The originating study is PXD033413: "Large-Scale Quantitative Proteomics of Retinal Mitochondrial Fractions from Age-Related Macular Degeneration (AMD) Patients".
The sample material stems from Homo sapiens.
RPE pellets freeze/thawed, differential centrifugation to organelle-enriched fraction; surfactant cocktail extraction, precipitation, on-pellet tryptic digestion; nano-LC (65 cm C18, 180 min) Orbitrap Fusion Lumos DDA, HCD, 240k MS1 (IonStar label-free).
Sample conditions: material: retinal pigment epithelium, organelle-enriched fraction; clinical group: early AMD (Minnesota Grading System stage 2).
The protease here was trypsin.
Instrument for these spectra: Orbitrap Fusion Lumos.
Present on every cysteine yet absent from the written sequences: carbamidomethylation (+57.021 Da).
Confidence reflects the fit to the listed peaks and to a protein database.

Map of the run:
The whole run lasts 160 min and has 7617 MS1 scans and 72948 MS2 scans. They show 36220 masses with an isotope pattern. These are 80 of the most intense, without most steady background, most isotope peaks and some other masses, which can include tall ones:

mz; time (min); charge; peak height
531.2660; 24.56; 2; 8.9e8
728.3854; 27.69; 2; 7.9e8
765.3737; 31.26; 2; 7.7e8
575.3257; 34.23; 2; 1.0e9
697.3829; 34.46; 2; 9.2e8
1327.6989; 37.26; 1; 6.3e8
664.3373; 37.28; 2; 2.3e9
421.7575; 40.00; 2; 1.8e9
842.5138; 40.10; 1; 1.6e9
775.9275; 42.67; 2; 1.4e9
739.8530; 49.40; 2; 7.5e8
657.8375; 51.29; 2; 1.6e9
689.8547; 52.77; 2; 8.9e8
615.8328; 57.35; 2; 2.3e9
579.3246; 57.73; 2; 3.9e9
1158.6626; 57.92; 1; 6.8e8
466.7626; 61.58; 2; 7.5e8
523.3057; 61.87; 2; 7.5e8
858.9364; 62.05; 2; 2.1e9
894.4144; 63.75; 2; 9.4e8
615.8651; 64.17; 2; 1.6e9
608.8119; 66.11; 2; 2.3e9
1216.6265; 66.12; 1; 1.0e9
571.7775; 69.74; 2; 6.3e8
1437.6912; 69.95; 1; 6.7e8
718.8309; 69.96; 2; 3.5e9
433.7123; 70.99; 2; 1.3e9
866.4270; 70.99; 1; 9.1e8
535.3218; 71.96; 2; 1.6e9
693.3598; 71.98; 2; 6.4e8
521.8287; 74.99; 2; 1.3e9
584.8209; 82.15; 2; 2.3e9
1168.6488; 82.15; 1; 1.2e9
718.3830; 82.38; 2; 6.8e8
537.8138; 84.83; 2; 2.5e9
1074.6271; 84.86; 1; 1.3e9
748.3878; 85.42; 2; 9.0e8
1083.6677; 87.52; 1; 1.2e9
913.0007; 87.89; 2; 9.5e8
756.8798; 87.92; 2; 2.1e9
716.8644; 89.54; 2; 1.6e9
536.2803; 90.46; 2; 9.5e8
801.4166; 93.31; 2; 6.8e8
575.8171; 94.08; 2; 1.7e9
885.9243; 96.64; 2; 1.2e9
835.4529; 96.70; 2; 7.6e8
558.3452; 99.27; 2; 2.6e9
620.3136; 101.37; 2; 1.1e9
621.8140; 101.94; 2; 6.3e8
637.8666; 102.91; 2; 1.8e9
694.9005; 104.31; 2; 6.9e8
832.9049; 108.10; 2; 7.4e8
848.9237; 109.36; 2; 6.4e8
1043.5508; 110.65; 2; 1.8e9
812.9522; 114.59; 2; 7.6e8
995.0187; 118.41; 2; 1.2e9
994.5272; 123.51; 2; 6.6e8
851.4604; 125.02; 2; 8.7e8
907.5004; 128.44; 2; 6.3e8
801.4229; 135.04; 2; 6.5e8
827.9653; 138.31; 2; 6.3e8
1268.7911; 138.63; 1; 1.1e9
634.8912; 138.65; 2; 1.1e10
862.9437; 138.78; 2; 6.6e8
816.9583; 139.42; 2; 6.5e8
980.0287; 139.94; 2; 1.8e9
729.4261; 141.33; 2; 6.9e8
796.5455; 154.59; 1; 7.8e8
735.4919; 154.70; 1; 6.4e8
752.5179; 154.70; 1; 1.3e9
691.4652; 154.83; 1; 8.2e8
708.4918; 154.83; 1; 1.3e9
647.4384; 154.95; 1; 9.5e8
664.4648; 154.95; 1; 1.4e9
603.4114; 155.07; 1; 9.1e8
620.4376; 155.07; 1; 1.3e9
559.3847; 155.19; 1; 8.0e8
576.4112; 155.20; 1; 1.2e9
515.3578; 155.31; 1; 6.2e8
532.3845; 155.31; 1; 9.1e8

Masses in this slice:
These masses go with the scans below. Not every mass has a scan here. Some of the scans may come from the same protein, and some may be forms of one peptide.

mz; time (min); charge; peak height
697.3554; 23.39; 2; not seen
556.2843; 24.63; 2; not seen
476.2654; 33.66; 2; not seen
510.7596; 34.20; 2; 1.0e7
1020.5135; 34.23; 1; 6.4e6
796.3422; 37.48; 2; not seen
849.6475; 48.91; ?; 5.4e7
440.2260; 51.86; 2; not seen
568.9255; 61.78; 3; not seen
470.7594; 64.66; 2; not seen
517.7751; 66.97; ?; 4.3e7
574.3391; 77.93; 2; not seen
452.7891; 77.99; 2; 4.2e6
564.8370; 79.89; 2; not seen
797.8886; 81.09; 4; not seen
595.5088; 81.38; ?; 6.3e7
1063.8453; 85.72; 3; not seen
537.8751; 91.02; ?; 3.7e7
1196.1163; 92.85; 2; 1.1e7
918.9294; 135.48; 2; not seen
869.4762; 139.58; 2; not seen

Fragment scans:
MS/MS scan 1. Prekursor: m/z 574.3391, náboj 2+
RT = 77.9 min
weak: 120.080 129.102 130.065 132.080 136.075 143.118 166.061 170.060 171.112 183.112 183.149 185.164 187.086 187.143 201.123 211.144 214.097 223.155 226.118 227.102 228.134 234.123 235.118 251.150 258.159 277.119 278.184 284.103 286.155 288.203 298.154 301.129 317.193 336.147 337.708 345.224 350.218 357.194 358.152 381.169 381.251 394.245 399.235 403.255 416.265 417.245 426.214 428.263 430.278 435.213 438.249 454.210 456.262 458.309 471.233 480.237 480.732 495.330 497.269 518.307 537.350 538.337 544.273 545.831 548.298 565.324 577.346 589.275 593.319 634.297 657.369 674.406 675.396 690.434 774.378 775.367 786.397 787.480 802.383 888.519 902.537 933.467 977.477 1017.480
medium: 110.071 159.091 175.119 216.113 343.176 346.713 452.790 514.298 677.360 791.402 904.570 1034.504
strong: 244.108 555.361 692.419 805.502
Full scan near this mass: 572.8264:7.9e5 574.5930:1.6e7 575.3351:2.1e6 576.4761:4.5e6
ID: GWVIHPLGLR (99%)
From: Band 3 anion transport protein (SLC4A1, P02730)
Peak identities:
555.361: y5
244.108: b2
692.419: y6
805.502: y7
343.176: b3
159.091: Imm-W
904.570: y8
346.713: y6++
110.071: Imm-H
216.113: a2
175.119: y1
452.790: y8++
593.319: b5
288.203: y2
251.150: IH internal
565.324: a5
350.218: VIH internal
403.255: y7++
538.337: y5-NH3
456.262: b4
458.309: y4
223.155: IH-CO internal
675.396: y6-NH3
345.224: y3
278.184: y5++
235.118: HP internal
286.155: WV internal
183.149: PL-CO internal
381.251: PLGL internal
258.159: WV-CO internal
545.831: y9++
211.144: PL internal
428.263: a4
438.249: b4-H2O
Likely also present: LGWNYPEIR (2+, m/z 574.30): b2 171.112, b3 357.194, y3 417.245, b4 471.233, y4 514.298, b5 634.297, y5 677.360, y6 791.402, y7 977.477, y8 1034.504

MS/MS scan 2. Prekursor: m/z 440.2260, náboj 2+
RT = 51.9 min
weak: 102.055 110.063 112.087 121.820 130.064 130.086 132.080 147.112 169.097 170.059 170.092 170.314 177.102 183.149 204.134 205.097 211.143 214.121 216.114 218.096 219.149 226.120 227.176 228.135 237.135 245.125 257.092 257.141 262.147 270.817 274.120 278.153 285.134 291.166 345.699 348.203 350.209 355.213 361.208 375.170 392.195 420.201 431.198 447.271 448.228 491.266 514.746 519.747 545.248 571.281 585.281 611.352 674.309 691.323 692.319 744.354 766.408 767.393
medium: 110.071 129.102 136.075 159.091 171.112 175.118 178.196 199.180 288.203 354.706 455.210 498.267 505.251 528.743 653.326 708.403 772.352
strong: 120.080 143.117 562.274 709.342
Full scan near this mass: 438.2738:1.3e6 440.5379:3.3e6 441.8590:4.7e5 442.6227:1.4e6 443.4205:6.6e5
ID: AVFGGWSR (99%)
From: Patatin-like phospholipase domain-containing protein 6 (PNPLA6, Q8IY17)
Peak identities:
709.342: y6
143.117: a2
562.274: y5
120.080: Imm-F
171.112: b2
505.251: y4
159.091: Imm-W
175.118: y1
692.319: y6-NH3
205.097: FG internal
245.125: y2-NH3
177.102: FG-CO internal
431.198: y3-NH3
262.147: y2
545.248: y5-NH3
691.323: y6-H2O
448.228: y3
274.120: WS internal
112.087: Imm-R-NH3

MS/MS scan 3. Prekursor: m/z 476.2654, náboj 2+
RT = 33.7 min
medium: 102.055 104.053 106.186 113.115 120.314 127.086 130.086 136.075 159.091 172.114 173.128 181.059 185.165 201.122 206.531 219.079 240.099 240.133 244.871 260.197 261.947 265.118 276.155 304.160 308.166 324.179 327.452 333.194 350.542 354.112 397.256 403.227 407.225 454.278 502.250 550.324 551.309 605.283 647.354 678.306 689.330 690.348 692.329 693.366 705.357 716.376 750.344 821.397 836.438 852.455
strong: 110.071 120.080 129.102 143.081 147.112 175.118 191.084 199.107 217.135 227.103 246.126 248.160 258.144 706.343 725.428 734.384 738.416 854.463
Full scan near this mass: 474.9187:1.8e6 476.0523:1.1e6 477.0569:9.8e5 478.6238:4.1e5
ID: PEGTLGHIK (99%)
From: Patatin-like phospholipase domain-containing protein 6 (PNPLA6, Q8IY17)
Peak identities:
129.102: y1-H2O
147.112: y1
110.071: Imm-H
725.428: y7
854.463: y8
199.107: a2
227.103: b2
130.086: y1-NH3
260.197: y2
454.278: y4
397.256: y3
692.329: b7
102.055: Imm-E

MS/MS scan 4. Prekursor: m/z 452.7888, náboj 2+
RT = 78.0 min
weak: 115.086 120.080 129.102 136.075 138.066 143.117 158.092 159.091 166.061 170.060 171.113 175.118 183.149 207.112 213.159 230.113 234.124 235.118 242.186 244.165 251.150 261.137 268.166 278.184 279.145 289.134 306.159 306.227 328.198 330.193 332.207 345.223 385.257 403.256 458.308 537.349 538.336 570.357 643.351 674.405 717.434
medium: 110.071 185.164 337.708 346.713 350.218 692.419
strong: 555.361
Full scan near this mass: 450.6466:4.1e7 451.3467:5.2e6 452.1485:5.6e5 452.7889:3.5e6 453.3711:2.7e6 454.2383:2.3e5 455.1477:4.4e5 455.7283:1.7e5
Against scan 1, the neutral mass is about 243.10 Da lighter. Shared peaks include that scan's y1, y3, y4, y5, y5++, y6, y6++ and y7++. Moved by the same mass: that scan's b4 to 213.159 (b2 here), b5 to 350.218 (b3 here).
ID: VIHPLGLR (99%)
From: Band 3 anion transport protein (SLC4A1, P02730)
Peak identities:
555.361: y5
110.071: Imm-H
346.713: y6++
692.419: y6
350.218: b3
185.164: a2
278.184: y5++
175.118: y1
332.207: b3-H2O
458.308: y4
251.150: IH internal
538.336: y5-NH3
235.118: HP internal
345.223: y3
213.159: b2
268.166: PLG internal
403.256: y7++
158.092: y1-NH3
328.198: y3-NH3
143.117: LG-CO internal
171.113: LG internal

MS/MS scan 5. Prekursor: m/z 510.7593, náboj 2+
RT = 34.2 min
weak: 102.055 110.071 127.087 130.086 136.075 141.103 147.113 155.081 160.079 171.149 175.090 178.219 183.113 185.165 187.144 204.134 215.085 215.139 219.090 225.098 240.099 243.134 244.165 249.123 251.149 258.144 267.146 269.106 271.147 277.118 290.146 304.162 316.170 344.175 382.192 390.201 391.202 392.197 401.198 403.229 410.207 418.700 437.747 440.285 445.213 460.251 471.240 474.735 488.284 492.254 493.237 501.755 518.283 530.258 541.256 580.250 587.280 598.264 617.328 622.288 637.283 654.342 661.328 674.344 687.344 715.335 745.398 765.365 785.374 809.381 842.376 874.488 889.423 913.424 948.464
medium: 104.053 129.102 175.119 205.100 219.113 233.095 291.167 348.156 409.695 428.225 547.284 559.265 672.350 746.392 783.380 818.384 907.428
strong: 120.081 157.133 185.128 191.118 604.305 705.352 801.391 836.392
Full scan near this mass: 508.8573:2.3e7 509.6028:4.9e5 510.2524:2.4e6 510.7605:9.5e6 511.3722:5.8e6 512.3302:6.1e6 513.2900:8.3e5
ID: LAMTGSGIDR (99%)
From: Carnitine O-palmitoyltransferase 1, liver isoform (CPT1A, P50416)
Peak identities:
705.352: y7
836.392: y8
604.305: y6
157.133: a2
185.128: b2
907.428: y9
104.053: Imm-M
175.119: y1
547.284: y5
205.100: MT-CO internal
818.384: y8-H2O
409.695: y8-H2O++
233.095: MT internal
460.251: y4
445.213: y9-H2O++
687.344: y7-H2O
344.175: y7-H2O++
316.170: b3
418.700: y8++
889.423: y9-H2O
501.755: parent-H2O++
258.144: SGI internal
587.280: y6-NH3
530.258: y5-NH3
403.229: y3
290.146: y2
215.085: MT-H2O internal
Likely also present: AFELMHSGK (2+, m/z 510.25): y1 147.113, y2 204.134, b2 219.113, y3 291.167, b3 348.156, y4 428.225, y5 559.265, y6 672.350, y7 801.391, y8 948.464

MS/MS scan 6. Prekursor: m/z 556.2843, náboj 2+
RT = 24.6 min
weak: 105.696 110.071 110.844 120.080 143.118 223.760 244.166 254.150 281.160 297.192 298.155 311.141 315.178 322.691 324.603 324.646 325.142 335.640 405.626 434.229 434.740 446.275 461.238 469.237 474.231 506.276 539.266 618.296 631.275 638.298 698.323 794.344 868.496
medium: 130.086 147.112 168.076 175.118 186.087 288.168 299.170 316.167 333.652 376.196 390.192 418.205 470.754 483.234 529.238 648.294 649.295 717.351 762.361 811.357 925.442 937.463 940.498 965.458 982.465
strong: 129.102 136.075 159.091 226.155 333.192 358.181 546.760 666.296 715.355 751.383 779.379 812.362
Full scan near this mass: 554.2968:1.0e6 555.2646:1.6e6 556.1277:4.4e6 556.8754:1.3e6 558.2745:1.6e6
ID: QDREHLWK (98%)
From: NADPH--cytochrome P450 reductase (POR, P16435)
Peak identities:
779.379: b6
129.102: y1-H2O
333.192: y2
159.091: Imm-W
666.296: b5
751.383: a6
147.112: y1
965.458: b7
130.086: y1-NH3
390.192: b6++
483.234: b7++
762.361: b6-NH3
316.167: y2-NH3
529.238: b4
333.652: b5++
937.463: a7
638.298: a5
446.275: y3
325.142: b5-NH3++
324.646: b5-H2O++
474.231: b7-H2O++
434.740: y6++
110.071: Imm-H
Likely also present: QGIYTENER (2+, m/z 555.26): y1 175.118, b2 186.087, b3 299.170, y3 418.205, y5 648.294, y6 811.357

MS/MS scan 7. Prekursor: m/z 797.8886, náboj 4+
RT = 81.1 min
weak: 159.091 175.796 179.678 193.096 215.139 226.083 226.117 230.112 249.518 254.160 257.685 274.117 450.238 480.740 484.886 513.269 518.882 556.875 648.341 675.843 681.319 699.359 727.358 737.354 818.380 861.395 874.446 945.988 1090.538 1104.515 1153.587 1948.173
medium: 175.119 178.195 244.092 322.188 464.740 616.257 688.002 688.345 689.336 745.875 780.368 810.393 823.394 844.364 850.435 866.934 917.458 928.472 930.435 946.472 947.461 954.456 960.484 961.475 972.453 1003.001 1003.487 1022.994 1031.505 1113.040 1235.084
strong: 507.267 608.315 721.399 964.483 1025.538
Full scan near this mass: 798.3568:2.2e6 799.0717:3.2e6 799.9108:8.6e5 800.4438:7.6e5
ID: RPSCDIDKPPPNIELTGNGYNELTGQFR (99%)
From: Complement component C7 (C7, P10643)
Peak identities:
608.315: y5
721.399: y6
964.483: y8
507.267: y4
844.364: b7
810.393: b14++
1031.505: b19++
850.435: y7
972.453: b8
866.934: b15++
1003.487: y18-NH3++
616.257: b5
745.875: b13++
689.336: b12++
244.092: NE internal
688.002: b19+++
175.119: y1
1003.001: b18++
1022.994: b19-NH3++
322.188: y2
917.458: b16++
954.456: b8-H2O
946.472: y8-H2O
1113.040: b20++
780.368: b21+++
823.394: b22+++
947.461: y8-NH3
226.083: NE-H2O internal
450.238: y3
1104.515: b20-NH3++
215.139: LT internal
945.988: b17++
737.354: b13-NH3++
254.160: b2

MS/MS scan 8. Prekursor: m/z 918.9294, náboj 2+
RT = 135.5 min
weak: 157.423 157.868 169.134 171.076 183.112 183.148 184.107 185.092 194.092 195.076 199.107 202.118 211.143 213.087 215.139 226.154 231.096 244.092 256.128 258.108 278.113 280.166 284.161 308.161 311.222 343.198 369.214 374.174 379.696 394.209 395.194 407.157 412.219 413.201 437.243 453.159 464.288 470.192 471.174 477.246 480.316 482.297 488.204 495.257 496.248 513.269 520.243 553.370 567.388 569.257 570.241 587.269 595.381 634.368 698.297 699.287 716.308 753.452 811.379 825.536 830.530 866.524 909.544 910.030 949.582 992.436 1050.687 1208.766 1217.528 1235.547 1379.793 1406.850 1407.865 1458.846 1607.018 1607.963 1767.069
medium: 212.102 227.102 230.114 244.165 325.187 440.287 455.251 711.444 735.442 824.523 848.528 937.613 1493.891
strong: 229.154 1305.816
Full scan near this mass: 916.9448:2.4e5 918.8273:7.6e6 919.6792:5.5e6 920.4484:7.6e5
ID: QETEVELYNEFPEPI (99%)
From: Ras-related protein Rab-7a (RAB7A, P51149)
Peak identities:
229.154: y2
230.114: a2
455.251: y4
699.287: b6-NH3
570.241: b5-NH3
258.108: b2
471.174: b4-NH3
1235.547: b10
488.204: b4
716.308: b6
811.379: b7-H2O
698.297: b6-H2O
587.269: b5
470.192: b4-H2O
437.243: y4-H2O
520.243: ELYN internal
1217.528: b10-H2O
374.174: EFP internal
569.257: b5-H2O
407.157: YNE internal
211.143: y2-H2O

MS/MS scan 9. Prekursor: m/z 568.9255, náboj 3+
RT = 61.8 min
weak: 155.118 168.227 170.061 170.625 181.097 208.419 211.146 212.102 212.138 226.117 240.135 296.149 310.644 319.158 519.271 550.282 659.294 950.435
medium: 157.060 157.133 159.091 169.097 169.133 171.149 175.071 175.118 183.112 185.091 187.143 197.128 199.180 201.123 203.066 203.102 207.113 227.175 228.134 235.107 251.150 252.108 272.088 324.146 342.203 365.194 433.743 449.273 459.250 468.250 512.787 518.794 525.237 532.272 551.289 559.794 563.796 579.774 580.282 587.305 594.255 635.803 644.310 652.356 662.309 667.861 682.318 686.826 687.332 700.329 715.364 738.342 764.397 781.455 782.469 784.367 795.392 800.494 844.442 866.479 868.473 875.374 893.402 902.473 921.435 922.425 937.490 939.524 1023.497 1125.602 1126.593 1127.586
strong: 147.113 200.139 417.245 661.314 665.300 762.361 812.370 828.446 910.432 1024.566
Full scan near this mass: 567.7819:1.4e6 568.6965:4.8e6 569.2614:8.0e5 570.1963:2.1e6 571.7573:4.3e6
ID: GGHINDAFMTEDERL (99%)
From: Collectrin (CLTRN, Q9HBJ8)
Peak identities:
762.361: y6
665.300: b7
812.370: b8
417.245: y3
661.314: y5
893.402: y7
532.272: y4
324.146: b7-H2O++
252.108: b3
365.194: b4

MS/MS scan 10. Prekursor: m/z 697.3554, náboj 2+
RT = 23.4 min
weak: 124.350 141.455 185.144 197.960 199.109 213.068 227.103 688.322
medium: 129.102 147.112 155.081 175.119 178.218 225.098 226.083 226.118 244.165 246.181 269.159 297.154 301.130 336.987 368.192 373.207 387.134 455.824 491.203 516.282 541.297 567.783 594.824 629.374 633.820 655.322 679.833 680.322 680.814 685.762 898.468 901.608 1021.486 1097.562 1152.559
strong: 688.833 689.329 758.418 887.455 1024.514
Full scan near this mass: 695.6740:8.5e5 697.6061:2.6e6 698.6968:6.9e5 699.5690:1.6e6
ID: GPAAAQGSAAAPAEPK (99%)
From: Ubiquilin-2 (UBQLN2, Q9UHD9)
Peak identities:
541.297: y5
226.118: b3
244.165: y2
898.468: y10
373.207: y3
1097.562: y12
129.102: y1-H2O
297.154: b4
155.081: b2
147.112: y1
269.159: a4
368.192: b5

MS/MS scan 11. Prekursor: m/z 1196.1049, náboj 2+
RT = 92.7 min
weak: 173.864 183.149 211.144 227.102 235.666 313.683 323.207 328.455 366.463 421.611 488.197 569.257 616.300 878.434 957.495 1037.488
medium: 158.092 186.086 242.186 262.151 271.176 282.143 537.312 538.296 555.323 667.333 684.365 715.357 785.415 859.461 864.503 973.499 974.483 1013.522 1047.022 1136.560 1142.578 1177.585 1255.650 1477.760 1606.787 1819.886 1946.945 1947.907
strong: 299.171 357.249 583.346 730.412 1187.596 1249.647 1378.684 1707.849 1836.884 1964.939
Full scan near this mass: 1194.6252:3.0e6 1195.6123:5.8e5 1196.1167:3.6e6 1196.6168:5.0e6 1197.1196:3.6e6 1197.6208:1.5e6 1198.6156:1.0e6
ID: NALKQETEVELYNEFPEPIK (99%)
From: Ras-related protein Rab-7a (RAB7A, P51149)
Peak identities:
583.346: y5
357.249: y3
1378.684: y11
299.171: b3
1707.849: y14
1964.939: y16
1187.596: parent-NH3++
730.412: y6
1836.884: y15
1249.647: y10
1136.560: y9
1477.760: y12
1047.022: y17++
186.086: b2
684.365: b6
555.323: b5
973.499: y8
1947.907: y16-NH3
242.186: y2-H2O
1606.787: y13
158.092: a2
1013.522: b9
1255.650: b11
859.461: y7
537.312: b5-H2O
667.333: b6-NH3
1142.578: b10
785.415: b7
538.296: b5-NH3
271.176: a3
282.143: b3-NH3
1946.945: y16-H2O
227.102: PE internal
488.197: QETE internal
183.149: PI-CO internal
211.144: PI internal

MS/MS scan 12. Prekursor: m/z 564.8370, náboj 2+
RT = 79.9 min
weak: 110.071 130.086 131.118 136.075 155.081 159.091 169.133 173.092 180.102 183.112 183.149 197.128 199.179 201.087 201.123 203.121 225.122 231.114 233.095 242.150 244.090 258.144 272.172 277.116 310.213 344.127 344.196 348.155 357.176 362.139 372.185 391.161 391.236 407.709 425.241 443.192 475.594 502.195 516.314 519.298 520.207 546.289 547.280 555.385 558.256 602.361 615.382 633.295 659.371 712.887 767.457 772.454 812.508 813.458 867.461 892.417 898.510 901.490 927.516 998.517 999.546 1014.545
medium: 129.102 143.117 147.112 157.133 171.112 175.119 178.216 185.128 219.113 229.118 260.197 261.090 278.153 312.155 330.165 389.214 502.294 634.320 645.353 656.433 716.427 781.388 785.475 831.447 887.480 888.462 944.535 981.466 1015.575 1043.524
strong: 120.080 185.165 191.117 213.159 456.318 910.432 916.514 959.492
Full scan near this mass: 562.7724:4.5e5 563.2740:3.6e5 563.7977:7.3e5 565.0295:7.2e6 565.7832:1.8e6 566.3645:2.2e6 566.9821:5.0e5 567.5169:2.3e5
ID: IVMETVPVLK (99%)
From: NF-kappa-B essential modulator (IKBKG, Q9Y6K9)
Peak identities:
185.165: a2
916.514: y8
456.318: y4
213.159: b2
785.475: y7
656.433: y6
1015.575: y9
129.102: y1-H2O
147.112: y1
260.197: y2
330.165: ETV internal
312.155: ETV-H2O internal
555.385: y5
310.213: PVL internal
344.127: MET-H2O internal
130.086: y1-NH3
767.457: y7-H2O
362.139: MET internal
898.510: y8-H2O
344.196: b3
Likely also present: FAEFDQIMK (2+, m/z 564.77): b2 219.113, y2 278.153, b3 348.155, y3 391.236, y4 519.298, y5 634.320, y6 781.388, y7 910.432, y8 981.466

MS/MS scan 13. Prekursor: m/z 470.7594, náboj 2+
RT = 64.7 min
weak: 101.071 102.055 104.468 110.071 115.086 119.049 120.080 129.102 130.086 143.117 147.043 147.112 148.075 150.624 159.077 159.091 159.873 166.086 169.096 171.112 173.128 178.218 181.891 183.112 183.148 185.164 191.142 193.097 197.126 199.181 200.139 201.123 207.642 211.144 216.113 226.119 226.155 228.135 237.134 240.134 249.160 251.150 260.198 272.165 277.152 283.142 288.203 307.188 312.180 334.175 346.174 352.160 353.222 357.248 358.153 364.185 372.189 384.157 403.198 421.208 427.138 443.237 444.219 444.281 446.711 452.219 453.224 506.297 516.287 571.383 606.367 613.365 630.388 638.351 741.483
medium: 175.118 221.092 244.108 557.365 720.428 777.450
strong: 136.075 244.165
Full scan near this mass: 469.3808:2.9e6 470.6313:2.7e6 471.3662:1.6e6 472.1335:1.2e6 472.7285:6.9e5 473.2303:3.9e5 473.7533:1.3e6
ID: YGYLSLPK (99%)
From: Alpha-catulin (CTNNAL1, Q9UBT7)
Peak identities:
136.075: Imm-Y
244.165: y2
777.450: y7
221.092: b2
557.365: y5
720.428: y6
444.281: y4
129.102: y1-H2O
147.112: y1
193.097: a2
226.155: y2-H2O
211.144: LP internal
384.157: b3
183.148: LP-CO internal
357.248: y3
201.123: LS internal
183.112: LS-H2O internal
249.160: YL-CO internal
130.086: y1-NH3
173.128: LS-CO internal
421.208: GYLS internal
364.185: YLS internal
346.174: YLS-H2O internal
334.175: GYL internal
277.152: YL internal

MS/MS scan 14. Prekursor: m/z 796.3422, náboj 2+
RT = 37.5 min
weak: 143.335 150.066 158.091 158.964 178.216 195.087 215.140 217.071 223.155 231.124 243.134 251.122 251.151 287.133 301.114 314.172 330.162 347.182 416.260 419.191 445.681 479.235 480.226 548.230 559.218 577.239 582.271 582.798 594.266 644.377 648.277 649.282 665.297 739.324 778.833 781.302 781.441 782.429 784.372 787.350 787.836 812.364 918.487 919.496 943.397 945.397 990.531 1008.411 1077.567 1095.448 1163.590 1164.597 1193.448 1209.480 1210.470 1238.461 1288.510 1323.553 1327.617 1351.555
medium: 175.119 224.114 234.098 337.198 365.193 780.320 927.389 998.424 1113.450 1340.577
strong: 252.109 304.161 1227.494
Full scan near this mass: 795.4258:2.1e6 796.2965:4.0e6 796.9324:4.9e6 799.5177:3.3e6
Against scan 9, this peptide measures about 113.08 Da lighter. The peaks in common include scan 9's b3, b4, b7 and b8. Moved by the same mass: scan 9's y3 to 304.161 (y2 here), y4 to 419.191 (y3 here), y5 to 548.230 (y4 here), y6 to 649.282 (y5 here), y7 to 780.320 (y6 here).
ID: GGHINDAFMTEDER (99%)
From: Collectrin (CLTRN, Q9HBJ8)
Peak identities:
252.109: b3
1227.494: y10
304.161: y2
998.424: y8
1340.577: y11
1113.450: y9
927.389: y7
234.098: b3-H2O
365.193: b4
175.119: y1
780.320: y6
337.198: a4
224.114: a3
649.282: y5
223.155: HI-CO internal
739.324: y12++
1210.470: y10-NH3
479.235: b5
787.836: parent-NH3++
251.151: HI internal
812.364: b8
594.266: b6
419.191: y3
665.297: b7
577.239: b6-NH3
1323.553: y11-NH3
548.230: y4
195.087: GH internal
1095.448: y9-H2O
347.182: b4-H2O
301.114: NDA internal
784.372: a8
648.277: b7-NH3
1209.480: y10-H2O
287.133: y2-NH3
158.091: y1-NH3

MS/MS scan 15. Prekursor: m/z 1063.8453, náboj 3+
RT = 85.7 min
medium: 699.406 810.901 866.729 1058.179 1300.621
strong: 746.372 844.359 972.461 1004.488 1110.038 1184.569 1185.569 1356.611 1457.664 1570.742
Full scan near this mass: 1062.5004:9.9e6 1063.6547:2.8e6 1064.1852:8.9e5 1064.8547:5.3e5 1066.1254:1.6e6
ID: RPSCDIDKPPPNIELTGN(+0.98)GYNELTGQFR (60%)
From: Complement component C7 (C7, P10643), if the peptide is right
Peak identities:
972.461: b8
844.359: b7
1457.664: y13
1356.611: y12
1185.569: y10 M+1
1184.569: y10
1570.742: y14
1058.179: parent-NH3+++

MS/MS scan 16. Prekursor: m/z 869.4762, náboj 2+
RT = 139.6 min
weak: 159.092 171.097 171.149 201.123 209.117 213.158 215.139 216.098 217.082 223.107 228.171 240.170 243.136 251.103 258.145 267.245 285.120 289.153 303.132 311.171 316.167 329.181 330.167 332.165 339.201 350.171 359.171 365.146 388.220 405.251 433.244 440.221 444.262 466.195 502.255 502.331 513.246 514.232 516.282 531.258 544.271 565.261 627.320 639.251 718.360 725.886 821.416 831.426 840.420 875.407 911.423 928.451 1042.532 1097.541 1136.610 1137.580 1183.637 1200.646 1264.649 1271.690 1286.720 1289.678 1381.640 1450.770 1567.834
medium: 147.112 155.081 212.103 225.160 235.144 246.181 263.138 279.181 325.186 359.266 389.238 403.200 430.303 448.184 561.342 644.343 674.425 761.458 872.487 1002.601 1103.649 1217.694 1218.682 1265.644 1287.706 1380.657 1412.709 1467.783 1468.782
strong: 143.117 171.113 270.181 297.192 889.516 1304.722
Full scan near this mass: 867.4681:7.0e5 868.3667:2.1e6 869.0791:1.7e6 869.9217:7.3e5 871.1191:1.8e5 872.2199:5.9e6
ID: AVVYSNTIQSIMAIVK with an M+1 precursor (40%); AVVYSN(+0.98)TIQSIMAIVK (20%)
A deamidated peptide is hard to tell from a heavier isotope of the unmodified one.
From: Guanine nucleotide-binding protein G(i) subunit alpha-2 (GNAI2, P04899), if the peptide is right
Peak identities (first sequence):
171.113: b2
270.181: b3
143.117: a2
889.516: y8
1304.722: y12
235.144: VY-CO internal
1002.601: y9
761.458: y7
246.181: y2
561.342: y5
1468.782: y13 M+1
430.303: y4
1467.783: y13
147.112: y1
1287.706: y12-NH3
1217.694: y11
1103.649: y10
872.487: y8-NH3
359.266: y3
263.138: VY internal
403.200: SIMA internal
674.425: y6
311.171: NTI-H2O internal
251.103: YS internal
1450.770: y13-NH3
316.167: IMA internal
303.132: SNT internal
332.165: SIM internal
466.195: YSNT internal
216.098: NT internal
329.181: NTI internal
725.886: y13-NH3++
365.146: YSN internal
405.251: a4
1286.720: y12-H2O
350.171: VYS internal
433.244: b4
213.158: IV internal
223.107: YS-CO internal
831.426: b8-NH3
285.120: SNT-H2O internal
201.123: SI internal
215.139: TI internal
228.171: y2-H2O

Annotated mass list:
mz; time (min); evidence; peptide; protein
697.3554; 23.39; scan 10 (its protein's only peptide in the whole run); GPAAAQGSAAAPAEPK; UBQLN2 (rests on one peptide)
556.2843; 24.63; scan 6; QDREHLWK; POR
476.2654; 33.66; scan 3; PEGTLGHIK; PNPLA6
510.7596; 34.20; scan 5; LAMTGSGIDR; CPT1A
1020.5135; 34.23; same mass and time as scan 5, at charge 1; LAMTGSGIDR; CPT1A
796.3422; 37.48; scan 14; GGHINDAFMTEDER; CLTRN
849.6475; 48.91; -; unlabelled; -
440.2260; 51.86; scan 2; AVFGGWSR; PNPLA6
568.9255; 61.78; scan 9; GGHINDAFMTEDERL; CLTRN
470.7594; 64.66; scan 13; YGYLSLPK; CTNNAL1
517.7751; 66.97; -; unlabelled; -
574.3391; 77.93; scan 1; GWVIHPLGLR; SLC4A1
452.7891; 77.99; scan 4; VIHPLGLR; SLC4A1
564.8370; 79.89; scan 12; IVMETVPVLK; IKBKG
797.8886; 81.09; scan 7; RPSCDIDKPPPNIELTGNGYNELTGQFR; C7
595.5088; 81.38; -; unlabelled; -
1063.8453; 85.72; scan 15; RPSCDIDKPPPNIELTGN(+0.98)GYNELTGQFR (uncertain); C7, if the peptide is right
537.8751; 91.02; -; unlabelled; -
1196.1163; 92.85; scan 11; NALKQETEVELYNEFPEPIK; RAB7A
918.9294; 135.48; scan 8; QETEVELYNEFPEPI; RAB7A
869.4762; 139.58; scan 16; AVVYSNTIQSIMAIVK with an M+1 precursor (only a guess); GNAI2, if the peptide is right

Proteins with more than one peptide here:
- Scans 1 and 4: 2 peptides of Band 3 anion transport protein (SLC4A1, P02730). These scans cover residues 647-656 of its 911 residues.
- Scans 2 and 3: 2 peptides of Patatin-like phospholipase domain-containing protein 6 (PNPLA6, Q8IY17). These scans cover residues 724-732 and 1252-1259 of its 1375 residues.
- Scans 8 and 11: 2 peptides of Ras-related protein Rab-7a (RAB7A, P51149). These scans cover residues 172-191 of its 207 residues.
- Scans 9 and 14: 2 peptides of Collectrin (CLTRN, Q9HBJ8). These scans cover residues 205-219 of its 222 residues.